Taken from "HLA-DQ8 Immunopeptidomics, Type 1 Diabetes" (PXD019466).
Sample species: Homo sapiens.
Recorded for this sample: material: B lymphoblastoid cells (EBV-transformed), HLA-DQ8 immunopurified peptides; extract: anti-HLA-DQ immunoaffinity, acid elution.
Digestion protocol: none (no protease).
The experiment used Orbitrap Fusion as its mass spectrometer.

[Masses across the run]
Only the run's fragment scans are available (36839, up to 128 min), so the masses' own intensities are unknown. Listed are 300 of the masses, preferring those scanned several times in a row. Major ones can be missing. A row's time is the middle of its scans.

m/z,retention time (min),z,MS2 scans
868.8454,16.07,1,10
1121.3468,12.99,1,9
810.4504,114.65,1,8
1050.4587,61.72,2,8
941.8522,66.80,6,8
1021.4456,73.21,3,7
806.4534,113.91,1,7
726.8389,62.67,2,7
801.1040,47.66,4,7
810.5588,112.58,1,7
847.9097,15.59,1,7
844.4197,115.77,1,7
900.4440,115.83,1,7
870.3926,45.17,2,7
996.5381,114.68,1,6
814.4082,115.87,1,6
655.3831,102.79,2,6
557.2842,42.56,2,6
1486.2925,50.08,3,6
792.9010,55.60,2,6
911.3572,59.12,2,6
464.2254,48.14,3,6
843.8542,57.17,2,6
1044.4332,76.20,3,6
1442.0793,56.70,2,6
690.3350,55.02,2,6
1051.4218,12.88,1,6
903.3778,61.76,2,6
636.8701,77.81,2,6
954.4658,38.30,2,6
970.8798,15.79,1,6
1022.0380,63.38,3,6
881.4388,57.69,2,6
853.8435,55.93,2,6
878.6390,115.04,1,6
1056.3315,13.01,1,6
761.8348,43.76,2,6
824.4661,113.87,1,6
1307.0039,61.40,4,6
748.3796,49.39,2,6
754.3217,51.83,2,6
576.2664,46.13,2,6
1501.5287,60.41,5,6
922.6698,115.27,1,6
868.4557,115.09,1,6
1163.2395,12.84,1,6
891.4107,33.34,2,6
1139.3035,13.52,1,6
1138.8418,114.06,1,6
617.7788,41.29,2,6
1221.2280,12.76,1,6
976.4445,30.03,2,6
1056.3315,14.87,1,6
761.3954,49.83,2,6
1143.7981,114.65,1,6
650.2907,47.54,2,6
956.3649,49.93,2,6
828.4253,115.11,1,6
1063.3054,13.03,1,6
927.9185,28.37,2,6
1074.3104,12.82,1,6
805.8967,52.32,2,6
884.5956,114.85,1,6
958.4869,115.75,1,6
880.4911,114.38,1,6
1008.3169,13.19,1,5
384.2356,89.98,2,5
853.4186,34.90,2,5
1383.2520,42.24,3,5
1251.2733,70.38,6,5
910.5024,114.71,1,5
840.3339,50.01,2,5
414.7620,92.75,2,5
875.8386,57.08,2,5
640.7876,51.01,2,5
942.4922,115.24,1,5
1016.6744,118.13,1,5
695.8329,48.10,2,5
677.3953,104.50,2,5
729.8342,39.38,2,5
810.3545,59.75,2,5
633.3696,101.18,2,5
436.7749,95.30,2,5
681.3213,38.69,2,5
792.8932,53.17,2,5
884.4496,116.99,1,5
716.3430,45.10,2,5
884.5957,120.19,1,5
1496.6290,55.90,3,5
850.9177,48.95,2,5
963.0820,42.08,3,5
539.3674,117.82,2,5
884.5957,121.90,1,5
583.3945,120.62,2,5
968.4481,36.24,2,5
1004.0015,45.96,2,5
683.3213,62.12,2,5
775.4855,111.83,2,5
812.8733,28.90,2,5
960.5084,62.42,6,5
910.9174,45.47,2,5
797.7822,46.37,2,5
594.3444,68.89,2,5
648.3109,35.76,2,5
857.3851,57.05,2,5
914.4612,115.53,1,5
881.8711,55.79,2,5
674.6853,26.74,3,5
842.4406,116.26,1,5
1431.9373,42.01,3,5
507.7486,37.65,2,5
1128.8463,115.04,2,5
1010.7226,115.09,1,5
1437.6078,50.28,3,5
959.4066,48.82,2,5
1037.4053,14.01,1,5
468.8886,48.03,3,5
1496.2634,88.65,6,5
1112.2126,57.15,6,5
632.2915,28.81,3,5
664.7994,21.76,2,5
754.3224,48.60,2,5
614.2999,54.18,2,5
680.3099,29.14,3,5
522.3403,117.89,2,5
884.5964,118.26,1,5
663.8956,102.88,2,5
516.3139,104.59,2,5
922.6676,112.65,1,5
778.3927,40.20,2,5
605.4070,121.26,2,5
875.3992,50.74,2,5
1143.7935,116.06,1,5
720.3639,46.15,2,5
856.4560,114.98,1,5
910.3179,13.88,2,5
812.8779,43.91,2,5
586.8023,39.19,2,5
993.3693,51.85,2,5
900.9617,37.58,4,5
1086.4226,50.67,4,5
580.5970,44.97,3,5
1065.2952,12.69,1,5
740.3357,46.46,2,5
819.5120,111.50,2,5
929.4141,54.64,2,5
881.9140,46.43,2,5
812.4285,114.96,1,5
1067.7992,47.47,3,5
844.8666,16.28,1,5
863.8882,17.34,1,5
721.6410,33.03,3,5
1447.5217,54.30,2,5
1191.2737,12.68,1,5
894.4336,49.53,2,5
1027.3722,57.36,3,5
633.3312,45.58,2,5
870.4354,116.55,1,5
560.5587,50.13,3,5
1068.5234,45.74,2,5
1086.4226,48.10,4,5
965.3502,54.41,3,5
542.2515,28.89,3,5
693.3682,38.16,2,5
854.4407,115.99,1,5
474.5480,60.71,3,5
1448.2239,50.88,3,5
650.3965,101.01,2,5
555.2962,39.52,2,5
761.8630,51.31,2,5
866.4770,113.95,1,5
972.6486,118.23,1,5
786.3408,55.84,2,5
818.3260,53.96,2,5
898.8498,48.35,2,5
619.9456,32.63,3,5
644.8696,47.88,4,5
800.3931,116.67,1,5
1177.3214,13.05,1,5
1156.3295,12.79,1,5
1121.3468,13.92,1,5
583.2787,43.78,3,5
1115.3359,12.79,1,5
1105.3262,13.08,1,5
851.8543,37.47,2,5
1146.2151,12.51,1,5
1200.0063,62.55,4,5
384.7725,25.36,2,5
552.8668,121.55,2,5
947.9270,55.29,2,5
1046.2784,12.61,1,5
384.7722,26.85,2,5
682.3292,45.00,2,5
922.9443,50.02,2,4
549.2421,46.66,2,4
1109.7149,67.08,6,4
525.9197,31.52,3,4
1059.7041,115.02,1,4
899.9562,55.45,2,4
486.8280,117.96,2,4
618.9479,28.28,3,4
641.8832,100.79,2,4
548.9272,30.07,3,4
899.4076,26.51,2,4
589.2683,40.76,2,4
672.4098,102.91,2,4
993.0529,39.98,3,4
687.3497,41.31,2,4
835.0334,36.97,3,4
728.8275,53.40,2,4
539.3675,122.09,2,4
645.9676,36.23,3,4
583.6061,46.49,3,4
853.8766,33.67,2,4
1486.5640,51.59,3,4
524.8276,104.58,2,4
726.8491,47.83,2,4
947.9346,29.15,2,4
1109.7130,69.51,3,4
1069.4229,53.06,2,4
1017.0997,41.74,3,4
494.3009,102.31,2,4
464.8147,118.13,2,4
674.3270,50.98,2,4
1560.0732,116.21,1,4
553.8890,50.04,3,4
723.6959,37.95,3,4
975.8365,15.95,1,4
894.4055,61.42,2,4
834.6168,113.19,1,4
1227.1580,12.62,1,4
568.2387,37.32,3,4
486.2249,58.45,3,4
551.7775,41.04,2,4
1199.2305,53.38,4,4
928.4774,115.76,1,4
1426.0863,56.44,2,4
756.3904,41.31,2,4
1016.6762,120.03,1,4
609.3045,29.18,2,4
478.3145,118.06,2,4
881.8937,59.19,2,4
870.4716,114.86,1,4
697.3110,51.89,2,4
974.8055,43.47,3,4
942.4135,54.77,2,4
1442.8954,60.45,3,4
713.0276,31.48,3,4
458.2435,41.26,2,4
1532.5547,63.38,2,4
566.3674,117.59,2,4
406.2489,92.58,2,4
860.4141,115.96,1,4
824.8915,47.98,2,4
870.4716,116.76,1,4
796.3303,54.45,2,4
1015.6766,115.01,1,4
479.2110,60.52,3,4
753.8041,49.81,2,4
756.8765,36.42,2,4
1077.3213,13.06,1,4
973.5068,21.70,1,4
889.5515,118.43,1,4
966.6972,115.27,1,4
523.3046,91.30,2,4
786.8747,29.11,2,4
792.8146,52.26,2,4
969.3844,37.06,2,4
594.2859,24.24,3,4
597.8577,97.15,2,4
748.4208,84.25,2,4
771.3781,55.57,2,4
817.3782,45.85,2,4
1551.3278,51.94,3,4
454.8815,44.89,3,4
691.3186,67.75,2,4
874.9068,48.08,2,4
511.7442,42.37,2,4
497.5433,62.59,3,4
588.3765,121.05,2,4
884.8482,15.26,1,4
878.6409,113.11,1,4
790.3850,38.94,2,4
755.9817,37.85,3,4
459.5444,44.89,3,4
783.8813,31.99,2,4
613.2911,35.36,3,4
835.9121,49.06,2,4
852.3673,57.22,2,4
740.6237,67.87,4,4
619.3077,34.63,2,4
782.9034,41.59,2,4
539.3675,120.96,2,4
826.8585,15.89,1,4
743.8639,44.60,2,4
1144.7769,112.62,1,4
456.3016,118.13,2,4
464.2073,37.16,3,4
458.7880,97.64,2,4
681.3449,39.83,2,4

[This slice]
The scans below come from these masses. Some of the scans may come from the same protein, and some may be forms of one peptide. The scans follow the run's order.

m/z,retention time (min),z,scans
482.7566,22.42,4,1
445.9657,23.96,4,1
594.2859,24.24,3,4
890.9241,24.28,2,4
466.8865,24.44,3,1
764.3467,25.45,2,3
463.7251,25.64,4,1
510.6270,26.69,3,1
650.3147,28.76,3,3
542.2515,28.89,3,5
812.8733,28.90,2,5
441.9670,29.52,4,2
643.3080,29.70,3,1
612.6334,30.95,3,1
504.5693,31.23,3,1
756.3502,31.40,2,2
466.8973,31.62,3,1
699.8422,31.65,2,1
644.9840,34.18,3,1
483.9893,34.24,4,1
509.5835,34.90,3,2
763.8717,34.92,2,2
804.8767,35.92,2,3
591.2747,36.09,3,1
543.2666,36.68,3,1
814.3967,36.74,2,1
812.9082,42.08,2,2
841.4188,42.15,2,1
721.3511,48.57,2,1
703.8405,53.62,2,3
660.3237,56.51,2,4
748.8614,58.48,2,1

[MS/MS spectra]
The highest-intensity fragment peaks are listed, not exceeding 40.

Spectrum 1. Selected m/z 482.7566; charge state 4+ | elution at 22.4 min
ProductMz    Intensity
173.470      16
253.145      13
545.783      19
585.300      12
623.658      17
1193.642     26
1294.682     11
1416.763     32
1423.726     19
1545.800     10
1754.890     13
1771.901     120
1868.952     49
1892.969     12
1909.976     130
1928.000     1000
Assignments: y4 2+ 253.145; y11 2+ 545.783; y14 +AVR 1416.763; y15 +E 1545.800; y17 +PE 1771.901; b12 1193.642; b13 +T 1294.682; b14 +E 1423.726; b17 3+ +SSR 585.300; p 1928.000
Ranking: {"RPEEAVRGLGAGTESSRR": "highly likely"}
Source protein: Scavenger receptor class F member 1 (SCARF1, Q14162)

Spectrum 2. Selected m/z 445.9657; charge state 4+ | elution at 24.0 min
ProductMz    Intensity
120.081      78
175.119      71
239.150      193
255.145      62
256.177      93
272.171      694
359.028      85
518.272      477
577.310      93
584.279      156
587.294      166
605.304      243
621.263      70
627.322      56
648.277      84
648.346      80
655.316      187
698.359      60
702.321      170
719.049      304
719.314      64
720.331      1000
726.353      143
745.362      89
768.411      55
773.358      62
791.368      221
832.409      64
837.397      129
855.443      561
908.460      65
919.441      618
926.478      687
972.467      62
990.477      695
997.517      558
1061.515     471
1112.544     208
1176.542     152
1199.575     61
Assignments: y1 +R 175.119; y2 +P 272.171; y6 832.409; y7 +S 919.441; y8 +A 990.477; y9 +A 1061.515; y10 +D 1176.542; b2 +VR 256.177; b4 +FD 518.272; b5 +S 605.304; b6 +D 720.331; b7 +A 791.368; y2-NH3 255.145; y6-CH4SO 768.411; y7-CH4SO 855.443; y8-CH4SO 926.478; y8-H2O 972.467; y9-CH4SO 997.517; y10-CH4SO 1112.544; y11-CH4SO 1199.575; b2-NH3 239.150; b2-NH3 2+ 120.081; b5-H2O 587.294; b6-H2O 702.321; b7-H2O 773.358; a5 577.310
Ranking: {"VRFDSDAASQRM(+15.99)EPR": "almost certain"}
Source protein: HLA class I histocompatibility antigen, A alpha chain (HLA-A, P04439)

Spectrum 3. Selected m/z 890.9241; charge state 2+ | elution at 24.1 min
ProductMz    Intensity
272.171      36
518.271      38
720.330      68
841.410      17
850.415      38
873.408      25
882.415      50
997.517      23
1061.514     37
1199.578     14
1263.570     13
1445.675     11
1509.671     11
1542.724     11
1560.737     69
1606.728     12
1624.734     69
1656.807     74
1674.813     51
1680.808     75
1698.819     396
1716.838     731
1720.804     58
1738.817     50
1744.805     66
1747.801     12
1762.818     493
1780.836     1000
The same neutral mass as scan 2, at another charge and at about the same time. Shared peaks include that scan's b4, b6, y2 and y9.
Assignments: y2 +PR 272.171; y9 1061.514; y11 +SD 1263.570; b4 518.271; b6 +SD 720.330; b13 1509.671; b14 +P 1606.728; y9-CH4SO 997.517; y11-CH4SO 1199.578; b13-CH4SO 1445.675; b14-CH4SO 1542.724; p-NH3 2+ 882.415; p 1780.836
Ranking: {"VRFDSDAASQRM(+15.99)EPR": "highly likely"}
Source protein: HLA class I histocompatibility antigen, A alpha chain (HLA-A, P04439)

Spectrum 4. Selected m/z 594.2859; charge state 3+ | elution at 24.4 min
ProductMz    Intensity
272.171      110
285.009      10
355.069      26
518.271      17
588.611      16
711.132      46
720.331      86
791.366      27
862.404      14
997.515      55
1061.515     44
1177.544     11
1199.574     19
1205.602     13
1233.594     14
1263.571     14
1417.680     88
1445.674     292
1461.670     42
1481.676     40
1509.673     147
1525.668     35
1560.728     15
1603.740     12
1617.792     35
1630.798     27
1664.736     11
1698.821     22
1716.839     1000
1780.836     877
Same neutral mass as scan 2, in a different charge state and at about the same time. The peaks in common include scan 2's b4, b6, b7, y2 and y9.
Assignments: y2 +PR 272.171; y9 1061.515; y11 +SD 1263.571; y13 +FD 1525.668; b4 518.271; b6 +SD 720.331; b7 +A 791.366; b8 +A 862.404; b11 +SQR 1233.594; b13 +M(+15.99)E 1509.673; y9-CH4SO 997.515; y11-CH4SO 1199.574; y13-CH4SO 1461.670; y14-NH3 1664.736; b13-CH4SO 1445.674; a11 1205.602; a13 1481.676; p-NH3 3+ 588.611; p 1780.836
Ranking: {"VRFDSDAASQRM(+15.99)EPR": "almost certain"}
Source protein: HLA class I histocompatibility antigen, A alpha chain (HLA-A, P04439)

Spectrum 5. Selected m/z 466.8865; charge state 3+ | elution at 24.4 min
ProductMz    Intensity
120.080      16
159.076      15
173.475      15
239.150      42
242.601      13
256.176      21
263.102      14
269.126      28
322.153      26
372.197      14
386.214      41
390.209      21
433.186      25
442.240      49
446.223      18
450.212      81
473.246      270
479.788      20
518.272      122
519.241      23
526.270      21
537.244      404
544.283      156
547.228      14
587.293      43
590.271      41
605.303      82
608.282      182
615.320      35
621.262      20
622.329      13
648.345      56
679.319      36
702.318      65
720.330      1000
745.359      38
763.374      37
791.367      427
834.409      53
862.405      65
Relative to scan 3, the neutral mass is about 382.20 Da lighter. The peaks in common include that scan's b4 and b6. Shifted by that mass: that scan's y9 to 679.319 (y6 here).
Assignments: y2 +RM(+15.99) 322.153; y3 +Q 450.212; y4 +S 537.244; y4 2+ 269.126; y5 +A 608.282; y6 +A 679.319; b2 +VR 256.176; b4 +FD 518.272; b5 +S 605.303; b6 +D 720.330; b7 +A 791.367; b8 +A 862.405; y3-NH3 433.186; y4-CH4SO 473.246; y5-CH4SO 544.283; y5-H2O 590.271; y6-CH4SO 615.320; b2-NH3 239.150; b2-NH3 2+ 120.080; b3-NH3 386.214; b5-H2O 587.293; b6-H2O 702.318; a7 763.374; a8 834.409; int. AS 159.076; int. FD 263.102; int. SQR 372.197
Ranking: {"VRFDSDAASQRM(+15.99)": "almost certain"}
Source protein: HLA class I histocompatibility antigen, A alpha chain (HLA-A, P04439)

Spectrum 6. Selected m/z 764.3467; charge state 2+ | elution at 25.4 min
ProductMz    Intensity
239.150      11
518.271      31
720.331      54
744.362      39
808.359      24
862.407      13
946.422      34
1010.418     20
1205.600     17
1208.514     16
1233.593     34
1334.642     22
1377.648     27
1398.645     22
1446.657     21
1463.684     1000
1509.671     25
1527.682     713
Against scan 5, this peptide measures about 129.04 Da heavier. Recurring here: scan 5's b4, b6 and b8. Shifted by that mass: scan 5's y6 to 808.359 (y7 here).
Assignments: y7 808.359; y9 +SD 1010.418; b4 518.271; b6 +SD 720.331; b8 +AA 862.407; b11 +SQR 1233.593; y7-CH4SO 744.362; y9-CH4SO 946.422; y11-CH4SO 1208.514; b2-NH3 239.150; a11 1205.600; p 1527.682
Ranking: {"VRFDSDAASQRM(+15.99)E": "highly likely"}
Source protein: HLA class I histocompatibility antigen, A alpha chain (HLA-A, P04439)

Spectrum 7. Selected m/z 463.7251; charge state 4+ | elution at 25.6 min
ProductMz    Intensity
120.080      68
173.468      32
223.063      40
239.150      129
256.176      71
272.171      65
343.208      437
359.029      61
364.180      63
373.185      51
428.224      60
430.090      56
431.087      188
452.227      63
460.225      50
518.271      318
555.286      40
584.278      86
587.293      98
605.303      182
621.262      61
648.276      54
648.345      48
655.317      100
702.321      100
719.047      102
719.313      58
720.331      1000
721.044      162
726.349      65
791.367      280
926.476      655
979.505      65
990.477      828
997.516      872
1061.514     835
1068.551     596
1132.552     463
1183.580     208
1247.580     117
Against scan 4, the neutral mass is about 71.04 Da heavier. Shared peaks include scan 4's b4, b6 and b7. Shifted by that mass: that scan's y2 to 343.208 (y3 here), y9 to 1132.552 (y10 here).
Assignments: y3 +PRA 343.208; y7 2+ 452.227; y8 +S 990.477; y9 +A 1061.514; y10 +A 1132.552; y11 +D 1247.580; b2 +VR 256.176; b4 +FD 518.271; b5 +S 605.303; b6 +D 720.331; b7 +A 791.367; y5-CH4SO 555.286; y8-CH4SO 926.476; y9-CH4SO 997.516; y10-CH4SO 1068.551; y11-CH4SO 1183.580; b2-NH3 239.150; b2-NH3 2+ 120.080; b5-H2O 587.293; b6-H2O 702.321
Ranking: {"VRFDSDAASQRM(+15.99)EPRA": "almost certain"}
Source protein: HLA class I histocompatibility antigen, A alpha chain (HLA-A, P04439)

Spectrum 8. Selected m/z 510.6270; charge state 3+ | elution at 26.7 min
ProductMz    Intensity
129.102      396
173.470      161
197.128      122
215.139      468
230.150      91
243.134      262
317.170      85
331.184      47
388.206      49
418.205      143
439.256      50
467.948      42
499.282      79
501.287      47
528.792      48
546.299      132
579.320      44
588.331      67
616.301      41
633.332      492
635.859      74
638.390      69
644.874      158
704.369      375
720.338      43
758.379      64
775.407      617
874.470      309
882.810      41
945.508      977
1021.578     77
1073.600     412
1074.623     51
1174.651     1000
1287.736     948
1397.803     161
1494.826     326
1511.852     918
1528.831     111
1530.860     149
Assignments: y3 +ERN 418.205; y4 +K 546.299; y5 +S 633.332; y5 2+ 317.170; y6 +A 704.369; y7 +A 775.407; y7 2+ 388.206; y8 +V 874.470; y9 +A 945.508; y10 +K 1073.600; y11 +T 1174.651; y12 +I 1287.736; b2 +EL 243.134; b13 1397.803; y5-NH3 616.301; y7-NH3 758.379; y10-NH3 2+ 528.792; y11-NH3 2+ 579.320; y12-NH3 2+ 635.859; b4-H2O 439.256; b6-H2O 638.390; a2 215.139; int. TK 230.150
Ranking: {"ELITKAVAASKERN": "almost certain"}
Source protein: Histone H1.5 (H1-5, P16401)

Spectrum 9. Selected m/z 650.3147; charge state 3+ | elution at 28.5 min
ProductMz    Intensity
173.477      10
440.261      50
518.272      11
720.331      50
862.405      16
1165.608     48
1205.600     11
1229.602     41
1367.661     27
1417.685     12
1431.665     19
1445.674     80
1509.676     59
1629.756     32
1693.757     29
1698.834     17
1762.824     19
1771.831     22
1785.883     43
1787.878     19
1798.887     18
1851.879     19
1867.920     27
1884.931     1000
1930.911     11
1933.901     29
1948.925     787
Against scan 7, this peptide measures about 97.05 Da heavier. Shared peaks include that scan's b4 and b6. Moved by the same mass: scan 7's y3 to 440.261 (y4 here), y10 to 1229.602 (y11 here).
Assignments: y4 440.261; y11 1229.602; y13 +SD 1431.665; y15 +FD 1693.757; b4 518.272; b6 +SD 720.331; b8 +AA 862.405; b13 1509.676; b15 +PR 1762.824; y11-CH4SO 1165.608; y13-CH4SO 1367.661; y15-CH4SO 1629.756; b13-CH4SO 1445.674; b15-CH4SO 1698.834; p 1948.925
Ranking: {"VRFDSDAASQRM(+15.99)EPRAP": "highly likely"}
Source protein: HLA class I histocompatibility antigen, A alpha chain (HLA-A, P04439)

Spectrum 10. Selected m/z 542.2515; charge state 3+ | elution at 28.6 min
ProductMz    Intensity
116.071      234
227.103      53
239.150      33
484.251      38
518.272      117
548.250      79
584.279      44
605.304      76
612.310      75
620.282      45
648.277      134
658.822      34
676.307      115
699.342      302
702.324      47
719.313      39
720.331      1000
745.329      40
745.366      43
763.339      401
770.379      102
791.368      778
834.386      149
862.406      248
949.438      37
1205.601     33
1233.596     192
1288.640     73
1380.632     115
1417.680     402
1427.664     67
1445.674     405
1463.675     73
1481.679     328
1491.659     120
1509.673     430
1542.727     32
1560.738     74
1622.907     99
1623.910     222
Against scan 6, this peptide measures about 97.05 Da heavier. Recurring here: that scan's b4, b6, b8 and b11.
Assignments: y1 +P 116.071; y4 +RM(+15.99)E 548.250; y5 +Q 676.307; y6 +S 763.339; b4 518.272; b5 +S 605.304; b6 +D 720.331; b7 +A 791.368; b8 +A 862.406; b9 +S 949.438; b11 +QR 1233.596; b12 +M(+15.99) 1380.632; b13 +E 1509.673; y2-H2O 227.103; y4-CH4SO 484.251; y5-CH4SO 612.310; y6-CH4SO 699.342; y6-H2O 745.329; y7-CH4SO 770.379; b2-NH3 239.150; b6-H2O 702.324; b13-CH4SO 1445.674; b13-H2O 1491.659; a11 1205.601; a13 1481.679
Ranking: {"VRFDSDAASQRM(+15.99)EP": "almost certain"}
Source protein: HLA class I histocompatibility antigen, A alpha chain (HLA-A, P04439)

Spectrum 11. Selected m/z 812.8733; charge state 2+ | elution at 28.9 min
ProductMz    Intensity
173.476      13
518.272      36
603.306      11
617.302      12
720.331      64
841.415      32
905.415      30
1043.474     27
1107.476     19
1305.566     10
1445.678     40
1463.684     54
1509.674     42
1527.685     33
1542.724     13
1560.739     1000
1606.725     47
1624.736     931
The same neutral mass as scan 10, in a different charge state and at about the same time. The peaks in common include scan 10's b4, b6 and b13.
Assignments: y8 905.415; y10 +SD 1107.476; b4 518.272; b6 +SD 720.331; b11 2+ 617.302; b13 +M(+15.99)E 1509.674; y8-CH4SO 841.415; y10-CH4SO 1043.474; y12-CH4SO 1305.566; b13-CH4SO 1445.678; p 1624.736
Ranking: {"VRFDSDAASQRM(+15.99)EP": "highly likely"}
Source protein: HLA class I histocompatibility antigen, A alpha chain (HLA-A, P04439)

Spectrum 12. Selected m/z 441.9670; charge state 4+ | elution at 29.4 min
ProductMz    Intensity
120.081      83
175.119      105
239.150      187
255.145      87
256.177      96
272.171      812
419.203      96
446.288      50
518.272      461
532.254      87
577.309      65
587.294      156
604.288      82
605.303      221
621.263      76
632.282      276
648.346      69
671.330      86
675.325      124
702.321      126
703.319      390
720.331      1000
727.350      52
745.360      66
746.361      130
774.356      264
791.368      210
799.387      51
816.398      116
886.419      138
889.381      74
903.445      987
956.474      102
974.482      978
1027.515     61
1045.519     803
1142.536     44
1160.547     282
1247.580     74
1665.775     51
Compared with scan 3, the neutral mass is about 15.99 Da lighter. Recurring here: scan 3's b4, b6 and y2. Moved by the same mass: scan 3's y9 to 1045.519, y11 to 1247.580.
Assignments: y1 +R 175.119; y2 +P 272.171; y4 +ME 532.254; y7 +SQR 903.445; y8 +A 974.482; y9 +A 1045.519; y10 +D 1160.547; y11 +S 1247.580; y14 +RFD 1665.775; b2 +VR 256.177; b4 +FD 518.272; b5 +S 605.303; b6 +D 720.331; b7 +A 791.368; y2-NH3 255.145; y5-NH3 671.330; y6-NH3 799.387; y7-NH3 886.419; y8-H2O 956.474; y9-H2O 1027.515; y10-H2O 1142.536; b2-NH3 239.150; b2-NH3 2+ 120.081; b5-H2O 587.294; b6-H2O 702.321; a5 577.309; int. RFD 419.203
Ranking: {"VRFDSDAASQRMEPR": "almost certain"}
Source protein: HLA class I histocompatibility antigen, A alpha chain (HLA-A, P04439)

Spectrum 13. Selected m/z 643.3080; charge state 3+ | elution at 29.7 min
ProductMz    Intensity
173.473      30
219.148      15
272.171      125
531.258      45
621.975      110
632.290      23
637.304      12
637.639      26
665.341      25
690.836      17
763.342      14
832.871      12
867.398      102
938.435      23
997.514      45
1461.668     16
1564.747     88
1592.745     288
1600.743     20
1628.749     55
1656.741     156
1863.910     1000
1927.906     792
Compared with scan 4, the neutral mass is about 147.07 Da heavier. Shared peaks include scan 4's y2. Shifted by that mass: that scan's b4 to 665.341 (b5 here), b6 to 867.398 (b7 here), b7 to 938.435 (b8 here), b13 to 1656.741 (b14 here).
Assignments: y2 +PR 272.171; y9 2+ 531.258; y11 2+ +SD 632.290; y13 2+ +FD 763.342; b5 665.341; b7 +SD 867.398; b8 +A 938.435; b12 2+ 690.836; b14 +M(+15.99)E 1656.741; y9-CH4SO 997.514; y13-CH4SO 1461.668; y14-NH3 2+ 832.871; b14-CH4SO 1592.745; a2 219.148; a14 1628.749; p-CH4SO 3+ 621.975; p-H2O 3+ 637.304; p 1927.906; p-H2O 3+ iso1 637.639
Ranking: {"FVRFDSDAASQRM(+15.99)EPR": "highly likely"}
Source protein: HLA class I histocompatibility antigen, A alpha chain (HLA-A, P04439)

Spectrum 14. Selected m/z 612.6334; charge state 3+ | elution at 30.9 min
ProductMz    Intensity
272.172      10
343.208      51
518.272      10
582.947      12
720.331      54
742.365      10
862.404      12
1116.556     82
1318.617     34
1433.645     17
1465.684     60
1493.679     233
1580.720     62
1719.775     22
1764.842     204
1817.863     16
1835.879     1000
Against scan 7, this peptide measures about 15.99 Da lighter. Recurring here: that scan's b4, b6 and y3. Shifted by that mass: scan 7's y10 to 1116.556.
Assignments: y3 +PRA 343.208; y10 1116.556; y12 +SD 1318.617; y13 +D 1433.645; y14 +F 1580.720; b4 518.272; b6 +SD 720.331; b8 +AA 862.404; b13 1493.679; y6-NH3 742.365; y15-NH3 1719.775; a13 1465.684; p 1835.879
Ranking: {"VRFDSDAASQRMEPRA": "highly likely"}
Source protein: HLA class I histocompatibility antigen, A alpha chain (HLA-A, P04439)

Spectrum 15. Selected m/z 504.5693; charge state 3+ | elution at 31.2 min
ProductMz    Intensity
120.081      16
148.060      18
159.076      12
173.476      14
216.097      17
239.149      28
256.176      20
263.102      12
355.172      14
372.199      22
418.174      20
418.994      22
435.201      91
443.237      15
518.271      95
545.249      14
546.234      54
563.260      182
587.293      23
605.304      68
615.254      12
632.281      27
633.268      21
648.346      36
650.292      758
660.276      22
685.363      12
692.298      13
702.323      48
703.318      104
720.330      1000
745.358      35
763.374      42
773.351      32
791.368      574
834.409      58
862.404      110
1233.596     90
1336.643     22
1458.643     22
Compared with scan 6, this peptide measures about 15.99 Da lighter. Shared peaks include that scan's b4, b6, b8 and b11.
Assignments: y1 +E 148.060; y3 +RM 435.201; y4 +Q 563.260; y5 +S 650.292; b2 +VR 256.176; b4 +FD 518.271; b5 +S 605.304; b6 +D 720.330; b7 +A 791.368; b8 +A 862.404; b11 +SQR 1233.596; y3-NH3 418.174; y4-H2O 545.249; y4-NH3 546.234; y5-H2O 632.281; y5-NH3 633.268; b2-NH3 239.149; b2-NH3 2+ 120.081; b5-H2O 587.293; b6-H2O 702.323; b7-H2O 773.351; a7 763.374; a8 834.409; int. AS 159.076; int. SQ 216.097; int. FD 263.102; int. SQR 372.199; int. ASQR 443.237
Ranking: {"VRFDSDAASQRME": "almost certain"}
Source protein: HLA class I histocompatibility antigen, A alpha chain (HLA-A, P04439)

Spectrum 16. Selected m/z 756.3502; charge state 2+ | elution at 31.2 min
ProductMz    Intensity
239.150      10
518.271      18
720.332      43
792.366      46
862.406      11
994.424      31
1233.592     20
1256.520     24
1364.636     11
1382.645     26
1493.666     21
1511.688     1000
The same neutral mass as scan 15, in a different charge state and at about the same time. The peaks in common include scan 15's b4, b6, b8 and b11.
Assignments: y7 792.366; y9 +SD 994.424; y11 +FD 1256.520; b4 518.271; b6 +SD 720.332; b8 +AA 862.406; b11 +SQR 1233.592; b12 +M 1364.636; b2-NH3 239.150; p 1511.688
Ranking: {"VRFDSDAASQRME": "almost certain"}
Source protein: HLA class I histocompatibility antigen, A alpha chain (HLA-A, P04439)

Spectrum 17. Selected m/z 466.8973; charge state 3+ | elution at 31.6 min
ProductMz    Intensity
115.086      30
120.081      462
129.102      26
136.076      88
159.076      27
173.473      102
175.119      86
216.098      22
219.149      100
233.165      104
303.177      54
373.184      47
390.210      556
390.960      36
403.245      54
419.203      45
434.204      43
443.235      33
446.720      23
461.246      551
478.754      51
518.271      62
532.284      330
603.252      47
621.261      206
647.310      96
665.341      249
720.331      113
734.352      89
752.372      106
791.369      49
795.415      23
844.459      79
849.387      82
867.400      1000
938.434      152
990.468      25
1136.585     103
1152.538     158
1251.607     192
Compared with scan 13, the neutral mass is about 529.23 Da lighter. The peaks in common include scan 13's b5, b7 and b8.
Assignments: y1 +R 175.119; y2 +Q 303.177; y3 +S 390.210; y4 +A 461.246; y5 +A 532.284; y6 +D 647.310; y10 1152.538; y11 +V 1251.607; b3 +FVR 403.245; b5 +FD 665.341; b6 +S 752.372; b7 +D 867.400; b7 2+ 434.204; b8 +A 938.434; y3-NH3 373.184; y4-H2O 443.235; b7-H2O 849.387; a2 219.149; int. AS 159.076; int. SQ 216.098; int. RFD 419.203; int. VRFD 518.271; Imm-F 120.081
Ranking: {"FVRFDSDAASQR": "almost certain"}
Source protein: HLA class I histocompatibility antigen, A alpha chain (HLA-A, P04439)

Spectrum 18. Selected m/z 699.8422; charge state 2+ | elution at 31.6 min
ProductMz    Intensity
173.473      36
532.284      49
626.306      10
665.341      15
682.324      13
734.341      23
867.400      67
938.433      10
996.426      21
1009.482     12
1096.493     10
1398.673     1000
The same neutral mass as scan 17, at another charge and at about the same time. Recurring here: that scan's b5, b7, b8 and y5.
Assignments: y5 532.284; y7 +SD 734.341; y9 +FD 996.426; y11 2+ +VR 626.306; b5 665.341; b7 +SD 867.400; b8 +A 938.433; b9 +A 1009.482; b10 +S 1096.493; p 1398.673
Ranking: {"FVRFDSDAASQR": "almost certain"}
Source protein: HLA class I histocompatibility antigen, A alpha chain (HLA-A, P04439)

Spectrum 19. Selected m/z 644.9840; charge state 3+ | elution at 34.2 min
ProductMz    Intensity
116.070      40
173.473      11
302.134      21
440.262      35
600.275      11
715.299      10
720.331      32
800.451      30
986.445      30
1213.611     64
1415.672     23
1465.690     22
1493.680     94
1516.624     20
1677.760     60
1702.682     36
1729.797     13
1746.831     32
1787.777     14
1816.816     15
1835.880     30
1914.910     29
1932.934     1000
Compared with scan 9, this peptide measures about 15.99 Da lighter. Recurring here: scan 9's b6 and y4. Shifted by that mass: scan 9's b13 to 1493.680, b15 to 1746.831, y11 to 1213.611, y13 to 1415.672, y15 to 1677.760.
Assignments: y1 +P 116.070; y4 +PRA 440.262; y11 1213.611; y13 +SD 1415.672; y15 +FD 1677.760; b6 720.331; b13 1493.680; b15 +PR 1746.831; b15-NH3 1729.797; a13 1465.690; p 1932.934
Ranking: {"VRFDSDAASQRMEPRAP": "highly likely"}
Source protein: HLA class I histocompatibility antigen, A alpha chain (HLA-A, P04439)

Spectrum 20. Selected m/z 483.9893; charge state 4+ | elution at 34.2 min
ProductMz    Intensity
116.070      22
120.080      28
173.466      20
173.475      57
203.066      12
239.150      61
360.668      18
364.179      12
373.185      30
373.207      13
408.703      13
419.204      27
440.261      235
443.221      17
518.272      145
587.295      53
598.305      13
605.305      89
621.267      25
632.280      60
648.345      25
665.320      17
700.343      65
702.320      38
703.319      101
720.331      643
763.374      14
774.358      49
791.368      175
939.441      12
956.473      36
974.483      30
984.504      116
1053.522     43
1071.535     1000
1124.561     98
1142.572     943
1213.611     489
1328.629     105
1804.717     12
Same neutral mass as scan 19, at another charge and at about the same time. Shared peaks include that scan's b6, y1, y4 and y11.
Assignments: y1 +P 116.070; y4 +PRA 440.261; y6 +ME 700.343; y8 +QR 984.504; y9 +S 1071.535; y10 +A 1142.572; y11 +A 1213.611; y12 +D 1328.629; b4 518.272; b5 +S 605.305; b6 +D 720.331; b6 2+ 360.668; b7 +A 791.368; y9-H2O 1053.522; y10-H2O 1124.561; y11-H2O 2+ 598.305; b2-NH3 239.150; b2-NH3 2+ 120.080; b5-H2O 587.295; b6-H2O 702.320; a7 763.374; int. DS 203.066; int. RFD 419.204
Ranking: {"VRFDSDAASQRMEPRAP": "almost certain"}
Source protein: HLA class I histocompatibility antigen, A alpha chain (HLA-A, P04439)

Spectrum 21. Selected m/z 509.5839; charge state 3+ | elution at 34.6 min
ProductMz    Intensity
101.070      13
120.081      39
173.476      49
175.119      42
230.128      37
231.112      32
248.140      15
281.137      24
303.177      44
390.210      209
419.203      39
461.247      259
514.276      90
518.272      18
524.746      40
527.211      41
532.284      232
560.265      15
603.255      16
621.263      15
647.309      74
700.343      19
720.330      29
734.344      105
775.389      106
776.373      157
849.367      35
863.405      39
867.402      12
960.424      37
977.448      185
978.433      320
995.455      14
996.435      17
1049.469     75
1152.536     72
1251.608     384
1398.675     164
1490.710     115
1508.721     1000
Relative to scan 17, this peptide measures about 128.06 Da heavier. Shared peaks include scan 17's y1, y2, y3, y4, y5, y6, y10 and y11. Moved by the same mass: that scan's b7 to 995.455 (b8 here).
Assignments: y1 +R 175.119; y2 +Q 303.177; y3 +S 390.210; y4 +A 461.247; y5 +A 532.284; y6 +D 647.309; y7 +S 734.344; y8 +D 849.367; y9 +F 996.435; y10 +R 1152.536; y11 +V 1251.608; y12 +F 1398.675; b8 995.455; b4-NH3 514.276; b6-H2O 775.389; b6-NH3 776.373; b7-NH3 863.405; b8-H2O 977.448; b8-NH3 978.433; b9-NH3 1049.469; b9-H2O 2+ 524.746; b10-H2O 2+ 560.265; a1 101.070; a2 248.140; int. RFD 419.203; int. VRFD 518.272; Imm-F 120.081
Ranking: {"QFVRFDSDAASQR": "almost certain"}
Source protein: HLA class I histocompatibility antigen, A alpha chain (HLA-A, P04439)

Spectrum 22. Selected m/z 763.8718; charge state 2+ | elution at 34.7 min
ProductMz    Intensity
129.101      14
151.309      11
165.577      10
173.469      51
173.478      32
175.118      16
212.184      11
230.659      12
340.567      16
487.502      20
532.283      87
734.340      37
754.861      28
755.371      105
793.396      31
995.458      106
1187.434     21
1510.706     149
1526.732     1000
Same neutral mass as scan 21, in a different charge state and at about the same time. Recurring here: that scan's b8, y1, y5 and y7.
Assignments: y1 +R 175.118; y5 532.283; y7 +SD 734.340; b6 793.396; b8 +SD 995.458; p-H2O 2+ 754.861; p 1526.732
Ranking: {"QFVRFDSDAASQR": "highly likely"}
Source protein: HLA class I histocompatibility antigen, A alpha chain (HLA-A, P04439)

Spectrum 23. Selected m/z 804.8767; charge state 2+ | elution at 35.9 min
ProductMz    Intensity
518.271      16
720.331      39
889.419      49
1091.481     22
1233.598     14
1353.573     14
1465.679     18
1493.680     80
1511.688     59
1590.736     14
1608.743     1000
Compared with scan 11, this peptide measures about 15.99 Da lighter. Recurring here: scan 11's b4 and b6. Shifted by that mass: scan 11's b13 to 1493.680, y8 to 889.419, y10 to 1091.481.
Assignments: y8 889.419; y10 +SD 1091.481; y12 +FD 1353.573; b4 518.271; b6 +SD 720.331; b11 1233.598; b13 +ME 1493.680; a13 1465.679; p 1608.743
Ranking: {"VRFDSDAASQRMEP": "highly likely"}
Source protein: HLA class I histocompatibility antigen, A alpha chain (HLA-A, P04439)

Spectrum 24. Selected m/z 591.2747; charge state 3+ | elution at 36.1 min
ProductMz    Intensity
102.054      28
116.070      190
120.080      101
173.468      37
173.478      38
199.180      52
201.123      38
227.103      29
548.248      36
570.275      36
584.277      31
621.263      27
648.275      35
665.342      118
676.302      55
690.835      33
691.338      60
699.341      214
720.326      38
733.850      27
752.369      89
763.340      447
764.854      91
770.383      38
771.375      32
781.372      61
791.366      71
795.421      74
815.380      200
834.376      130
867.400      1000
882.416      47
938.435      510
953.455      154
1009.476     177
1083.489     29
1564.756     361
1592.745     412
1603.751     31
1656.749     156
Relative to scan 10, the neutral mass is about 147.07 Da heavier. The peaks in common include that scan's y1, y4, y5 and y6. Shifted by that mass: that scan's b4 to 665.342 (b5 here), b5 to 752.369 (b6 here), b6 to 867.400 (b7 here), b7 to 938.435 (b8 here), b8 to 1009.476 (b9 here).
Assignments: y1 +P 116.070; y4 +RM(+15.99)E 548.248; y5 +Q 676.302; y6 +S 763.340; y7 +A 834.376; b5 665.342; b6 +S 752.369; b7 +D 867.400; b8 +A 938.435; b9 +A 1009.476; b12 2+ +SQR 690.835; b14 +M(+15.99)E 1656.749; y2-H2O 227.103; y6-CH4SO 699.341; y7-CH4SO 770.383; b14-CH4SO 1592.745; Imm-E 102.054; Imm-F 120.080
Ranking: {"FVRFDSDAASQRM(+15.99)EP": "almost certain"}
Source protein: HLA class I histocompatibility antigen, A alpha chain (HLA-A, P04439)

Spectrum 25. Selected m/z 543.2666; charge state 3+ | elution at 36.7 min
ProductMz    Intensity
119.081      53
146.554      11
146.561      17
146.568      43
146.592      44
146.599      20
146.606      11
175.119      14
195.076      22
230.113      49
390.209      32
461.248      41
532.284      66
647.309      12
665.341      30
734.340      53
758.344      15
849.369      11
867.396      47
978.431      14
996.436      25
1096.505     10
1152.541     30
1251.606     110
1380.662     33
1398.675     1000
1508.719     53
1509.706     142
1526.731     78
Against scan 21, this peptide measures about 101.05 Da heavier. Recurring here: scan 21's y5, y6, y7, y8, y9, y10, y11 and y12. Shifted by that mass: scan 21's b8 to 1096.505 (b9 here).
Assignments: y1 +R 175.119; y3 +SQ 390.209; y4 +A 461.248; y5 +A 532.284; y6 +D 647.309; y7 +S 734.340; y8 +D 849.369; y9 +F 996.436; y10 +R 1152.541; y11 +V 1251.606; y12 +F 1398.675; y13 +Q 1526.731; b2 +TQ 230.113; b9 1096.505; y9-H2O 978.431; y12-H2O 1380.662; y13-H2O 1508.719; y13-NH3 1509.706
Ranking: {"TQFVRFDSDAASQR": "almost certain"}
Source protein: HLA class I histocompatibility antigen, A alpha chain (HLA-A, P04439)

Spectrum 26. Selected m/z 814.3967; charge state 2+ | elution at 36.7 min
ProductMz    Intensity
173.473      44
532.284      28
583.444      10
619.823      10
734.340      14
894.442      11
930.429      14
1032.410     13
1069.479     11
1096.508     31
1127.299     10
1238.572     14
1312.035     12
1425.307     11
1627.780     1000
Same neutral mass as scan 25, in a different charge state and at about the same time. Shared peaks include that scan's b9, y5 and y7.
Assignments: y5 532.284; y7 +SD 734.340; b7 894.442; b9 +SD 1096.508; b11 +AA 1238.572; p 1627.780
Ranking: {"TQFVRFDSDAASQR": "about even"}
Source protein: HLA class I histocompatibility antigen, A alpha chain (HLA-A, P04439), if the peptide is right

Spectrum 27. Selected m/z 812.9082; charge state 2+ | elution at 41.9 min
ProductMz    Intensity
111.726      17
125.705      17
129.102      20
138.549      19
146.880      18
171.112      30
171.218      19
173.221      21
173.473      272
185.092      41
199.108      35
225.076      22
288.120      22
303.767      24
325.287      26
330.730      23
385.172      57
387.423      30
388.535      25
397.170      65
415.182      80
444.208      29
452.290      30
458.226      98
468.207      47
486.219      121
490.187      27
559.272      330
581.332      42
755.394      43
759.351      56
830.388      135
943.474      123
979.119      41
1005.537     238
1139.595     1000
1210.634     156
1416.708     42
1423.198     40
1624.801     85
Assignments: y5 559.272; y7 +AE 759.351; y8 +A 830.388; y9 +L 943.474; y11 +PV 1139.595; y12 +A 1210.634; b2 +TP 199.108; b4 +SE 415.182; b5 +A 486.219; y1-H2O 129.102; y4-H2O 444.208; b4-H2O 397.170; b5-H2O 468.207; a2 171.112; a5 458.226; p 1624.801; int. PS 185.092; int. SEA 288.120; int. PSEA 385.172; int. PVLAA 452.290; int. PVLAAE 581.332
Ranking: {"TPSEAPVLAAEPEADK": "highly likely"}
Source protein: Thioredoxin domain-containing protein 5 (TXNDC5, Q8NBS9)

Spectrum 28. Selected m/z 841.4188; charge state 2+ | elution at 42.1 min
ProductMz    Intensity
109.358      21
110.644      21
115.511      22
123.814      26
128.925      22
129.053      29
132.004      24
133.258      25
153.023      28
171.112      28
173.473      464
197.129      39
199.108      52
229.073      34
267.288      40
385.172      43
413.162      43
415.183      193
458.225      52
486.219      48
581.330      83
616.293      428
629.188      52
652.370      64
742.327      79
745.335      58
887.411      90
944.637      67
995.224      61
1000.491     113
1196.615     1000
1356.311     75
Compared with scan 27, the neutral mass is about 57.02 Da heavier. Shared peaks include that scan's b2, b4 and b5. Shifted by that mass: that scan's y5 to 616.293 (y6 here), y8 to 887.411 (y9 here), y9 to 1000.491 (y10 here), y11 to 1196.615 (y12 here).
Assignments: y6 616.293; y7 +E 745.335; y9 +AA 887.411; y10 +L 1000.491; y12 +PV 1196.615; b2 +TP 199.108; b4 +SE 415.183; b5 +A 486.219; a2 171.112; a5 458.225; int. PV 197.129; int. PSEA 385.172; int. PVLAAE 581.330
Ranking: {"TPSEAPVLAAEPEADKG": "highly likely"}
Source protein: Thioredoxin domain-containing protein 5 (TXNDC5, Q8NBS9)

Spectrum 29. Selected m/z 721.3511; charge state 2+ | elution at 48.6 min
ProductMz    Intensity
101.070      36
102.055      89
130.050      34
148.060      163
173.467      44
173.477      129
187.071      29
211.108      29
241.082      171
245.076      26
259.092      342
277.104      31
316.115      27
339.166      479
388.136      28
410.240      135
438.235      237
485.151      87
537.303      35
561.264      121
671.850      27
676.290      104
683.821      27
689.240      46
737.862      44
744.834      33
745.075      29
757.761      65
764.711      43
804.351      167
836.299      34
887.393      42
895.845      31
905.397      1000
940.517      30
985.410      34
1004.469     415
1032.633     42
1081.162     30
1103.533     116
Assignments: y4 561.264; y5 +D 676.290; y6 +Q 804.351; y7 +T 905.397; y8 +V 1004.469; y9 +V 1103.533; b2 +(-17.03)-QV 211.108; b3 +Q 339.166; b4 +V 438.235; b5 +V 537.303; y1-NH3 130.050; y2-NH3 259.092; y7-H2O 887.393; a4 410.240; int. DE 245.076; Imm-Q 101.070; Imm-E 102.055
Ranking: {"(-17.03)-QVQVVTQDEREQ": "almost certain"}
Source protein: OX-2 membrane glycoprotein (CD200, P41217)

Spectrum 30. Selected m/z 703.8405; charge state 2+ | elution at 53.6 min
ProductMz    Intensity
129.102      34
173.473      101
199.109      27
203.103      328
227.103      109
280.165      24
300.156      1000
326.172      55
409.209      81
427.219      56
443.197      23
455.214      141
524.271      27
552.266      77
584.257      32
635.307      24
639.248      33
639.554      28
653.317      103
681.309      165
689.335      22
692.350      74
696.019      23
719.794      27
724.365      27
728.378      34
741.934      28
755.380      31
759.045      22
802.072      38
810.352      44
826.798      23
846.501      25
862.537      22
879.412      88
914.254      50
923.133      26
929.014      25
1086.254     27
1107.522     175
Assignments: y2 +PS 203.103; y3 +P 300.156; b2 +EP 227.103; b3 +V 326.172; b4 +T 427.219; b5 +P 524.271; b6 +E 653.317; b8 +PE 879.412; b10 +VE 1107.522; b4-H2O 409.209; b6-H2O 635.307; a2 199.109; int. EPEV 455.214; int. PEPEV 552.266; int. PEPEVE 681.309
Ranking: {"EPVTPEPEVEPPS": "almost certain"}
Source protein: Thioredoxin domain-containing protein 5 (TXNDC5, Q8NBS9)

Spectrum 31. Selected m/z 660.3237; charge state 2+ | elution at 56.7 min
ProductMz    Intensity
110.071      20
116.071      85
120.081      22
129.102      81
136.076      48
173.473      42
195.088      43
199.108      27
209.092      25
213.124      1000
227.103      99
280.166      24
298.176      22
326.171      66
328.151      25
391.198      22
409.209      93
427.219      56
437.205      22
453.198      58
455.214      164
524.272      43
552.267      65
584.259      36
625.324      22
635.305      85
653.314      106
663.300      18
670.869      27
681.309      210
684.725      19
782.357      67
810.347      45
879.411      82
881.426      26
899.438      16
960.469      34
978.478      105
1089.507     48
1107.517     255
Relative to scan 30, the neutral mass is about 87.03 Da lighter. The peaks in common include that scan's b2, b3, b4, b5, b6, b8 and b10. Shifted by that mass: scan 30's y2 to 116.071 (y1 here), y3 to 213.124 (y2 here).
Assignments: y1 +P 116.071; y2 +P 213.124; b2 +EP 227.103; b3 +V 326.171; b4 +T 427.219; b5 +P 524.272; b6 +E 653.314; b8 +PE 879.411; b9 +V 978.478; b10 +E 1107.517; y5-H2O 552.267; b2-H2O 209.092; b4-H2O 409.209; b6-H2O 635.305; b9-H2O 960.469; b10-H2O 1089.507; a2 199.108; a3 298.176; int. TPE 328.151; int. PEPE 453.198; int. EPEV 455.214; int. PEPEVE 681.309
Ranking: {"EPVTPEPEVEPP": "almost certain"}
Source protein: Thioredoxin domain-containing protein 5 (TXNDC5, Q8NBS9)

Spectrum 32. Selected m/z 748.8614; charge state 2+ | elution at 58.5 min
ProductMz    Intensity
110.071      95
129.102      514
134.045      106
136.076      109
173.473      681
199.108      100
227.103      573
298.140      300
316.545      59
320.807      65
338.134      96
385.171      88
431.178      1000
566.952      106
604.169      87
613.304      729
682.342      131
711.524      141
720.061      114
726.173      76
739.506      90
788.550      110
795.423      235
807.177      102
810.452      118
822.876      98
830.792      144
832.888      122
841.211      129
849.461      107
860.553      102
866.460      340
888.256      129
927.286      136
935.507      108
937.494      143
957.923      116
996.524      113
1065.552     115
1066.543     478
Assignments: y1 +D 134.045; y4 +PEA 431.178; b2 +TP 199.108; b7 682.342; b8 +L 795.423; b9 +A 866.460; b10 +A 937.494; b11 +E 1066.543; int. EAP 298.140; int. PSEA 385.171
Ranking: {"TPSEAPVLAAEPEAD": "almost certain"}
Source protein: Thioredoxin domain-containing protein 5 (TXNDC5, Q8NBS9)

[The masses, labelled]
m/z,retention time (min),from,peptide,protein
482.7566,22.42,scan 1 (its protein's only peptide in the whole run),RPEEAVRGLGAGTESSRR,SCARF1 (rests on one peptide)
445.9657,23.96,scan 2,VRFDSDAASQRM(+15.99)EPR,HLA-A
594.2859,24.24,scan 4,VRFDSDAASQRM(+15.99)EPR,HLA-A
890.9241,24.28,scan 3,VRFDSDAASQRM(+15.99)EPR,HLA-A
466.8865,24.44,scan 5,VRFDSDAASQRM(+15.99),HLA-A
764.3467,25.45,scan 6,VRFDSDAASQRM(+15.99)E,HLA-A
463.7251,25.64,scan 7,VRFDSDAASQRM(+15.99)EPRA,HLA-A
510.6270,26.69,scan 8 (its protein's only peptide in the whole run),ELITKAVAASKERN,H1-5 (rests on one peptide)
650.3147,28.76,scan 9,VRFDSDAASQRM(+15.99)EPRAP,HLA-A
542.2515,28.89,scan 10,VRFDSDAASQRM(+15.99)EP,HLA-A
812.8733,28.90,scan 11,VRFDSDAASQRM(+15.99)EP,HLA-A
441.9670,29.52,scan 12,VRFDSDAASQRMEPR,HLA-A
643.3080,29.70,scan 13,FVRFDSDAASQRM(+15.99)EPR,HLA-A
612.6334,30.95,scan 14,VRFDSDAASQRMEPRA,HLA-A
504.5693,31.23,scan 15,VRFDSDAASQRME,HLA-A
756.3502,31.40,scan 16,VRFDSDAASQRME,HLA-A
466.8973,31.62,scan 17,FVRFDSDAASQR,HLA-A
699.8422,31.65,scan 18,FVRFDSDAASQR,HLA-A
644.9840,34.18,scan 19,VRFDSDAASQRMEPRAP,HLA-A
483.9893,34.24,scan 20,VRFDSDAASQRMEPRAP,HLA-A
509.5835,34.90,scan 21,QFVRFDSDAASQR,HLA-A
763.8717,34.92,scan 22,QFVRFDSDAASQR,HLA-A
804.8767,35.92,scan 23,VRFDSDAASQRMEP,HLA-A
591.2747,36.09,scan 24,FVRFDSDAASQRM(+15.99)EP,HLA-A
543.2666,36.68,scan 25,TQFVRFDSDAASQR,HLA-A
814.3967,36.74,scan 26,TQFVRFDSDAASQR (uncertain),"HLA-A, if the peptide is right"
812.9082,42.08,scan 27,TPSEAPVLAAEPEADK,TXNDC5
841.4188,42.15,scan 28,TPSEAPVLAAEPEADKG,TXNDC5
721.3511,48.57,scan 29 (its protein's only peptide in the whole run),(-17.03)-QVQVVTQDEREQ,CD200 (rests on one peptide)
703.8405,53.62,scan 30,EPVTPEPEVEPPS,TXNDC5
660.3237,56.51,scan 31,EPVTPEPEVEPP,TXNDC5
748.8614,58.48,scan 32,TPSEAPVLAAEPEAD,TXNDC5

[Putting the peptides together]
- Scans 2, 3, 4, 5, 6, 7, 9, 10, 11, 12, 13, 14, 15, 16, 17, 18, 19, 20, 21, 22, 23, 24 and 25: 11 peptides of HLA class I histocompatibility antigen, A alpha chain (HLA-A, P04439). These scans cover residues 55-74 of its 365 residues. Scan 26 may belong here too.
- Scans 27, 28, 30, 31 and 32: 5 peptides of Thioredoxin domain-containing protein 5 (TXNDC5, Q8NBS9). These scans cover residues 171-183 and 306-322 of its 432 residues.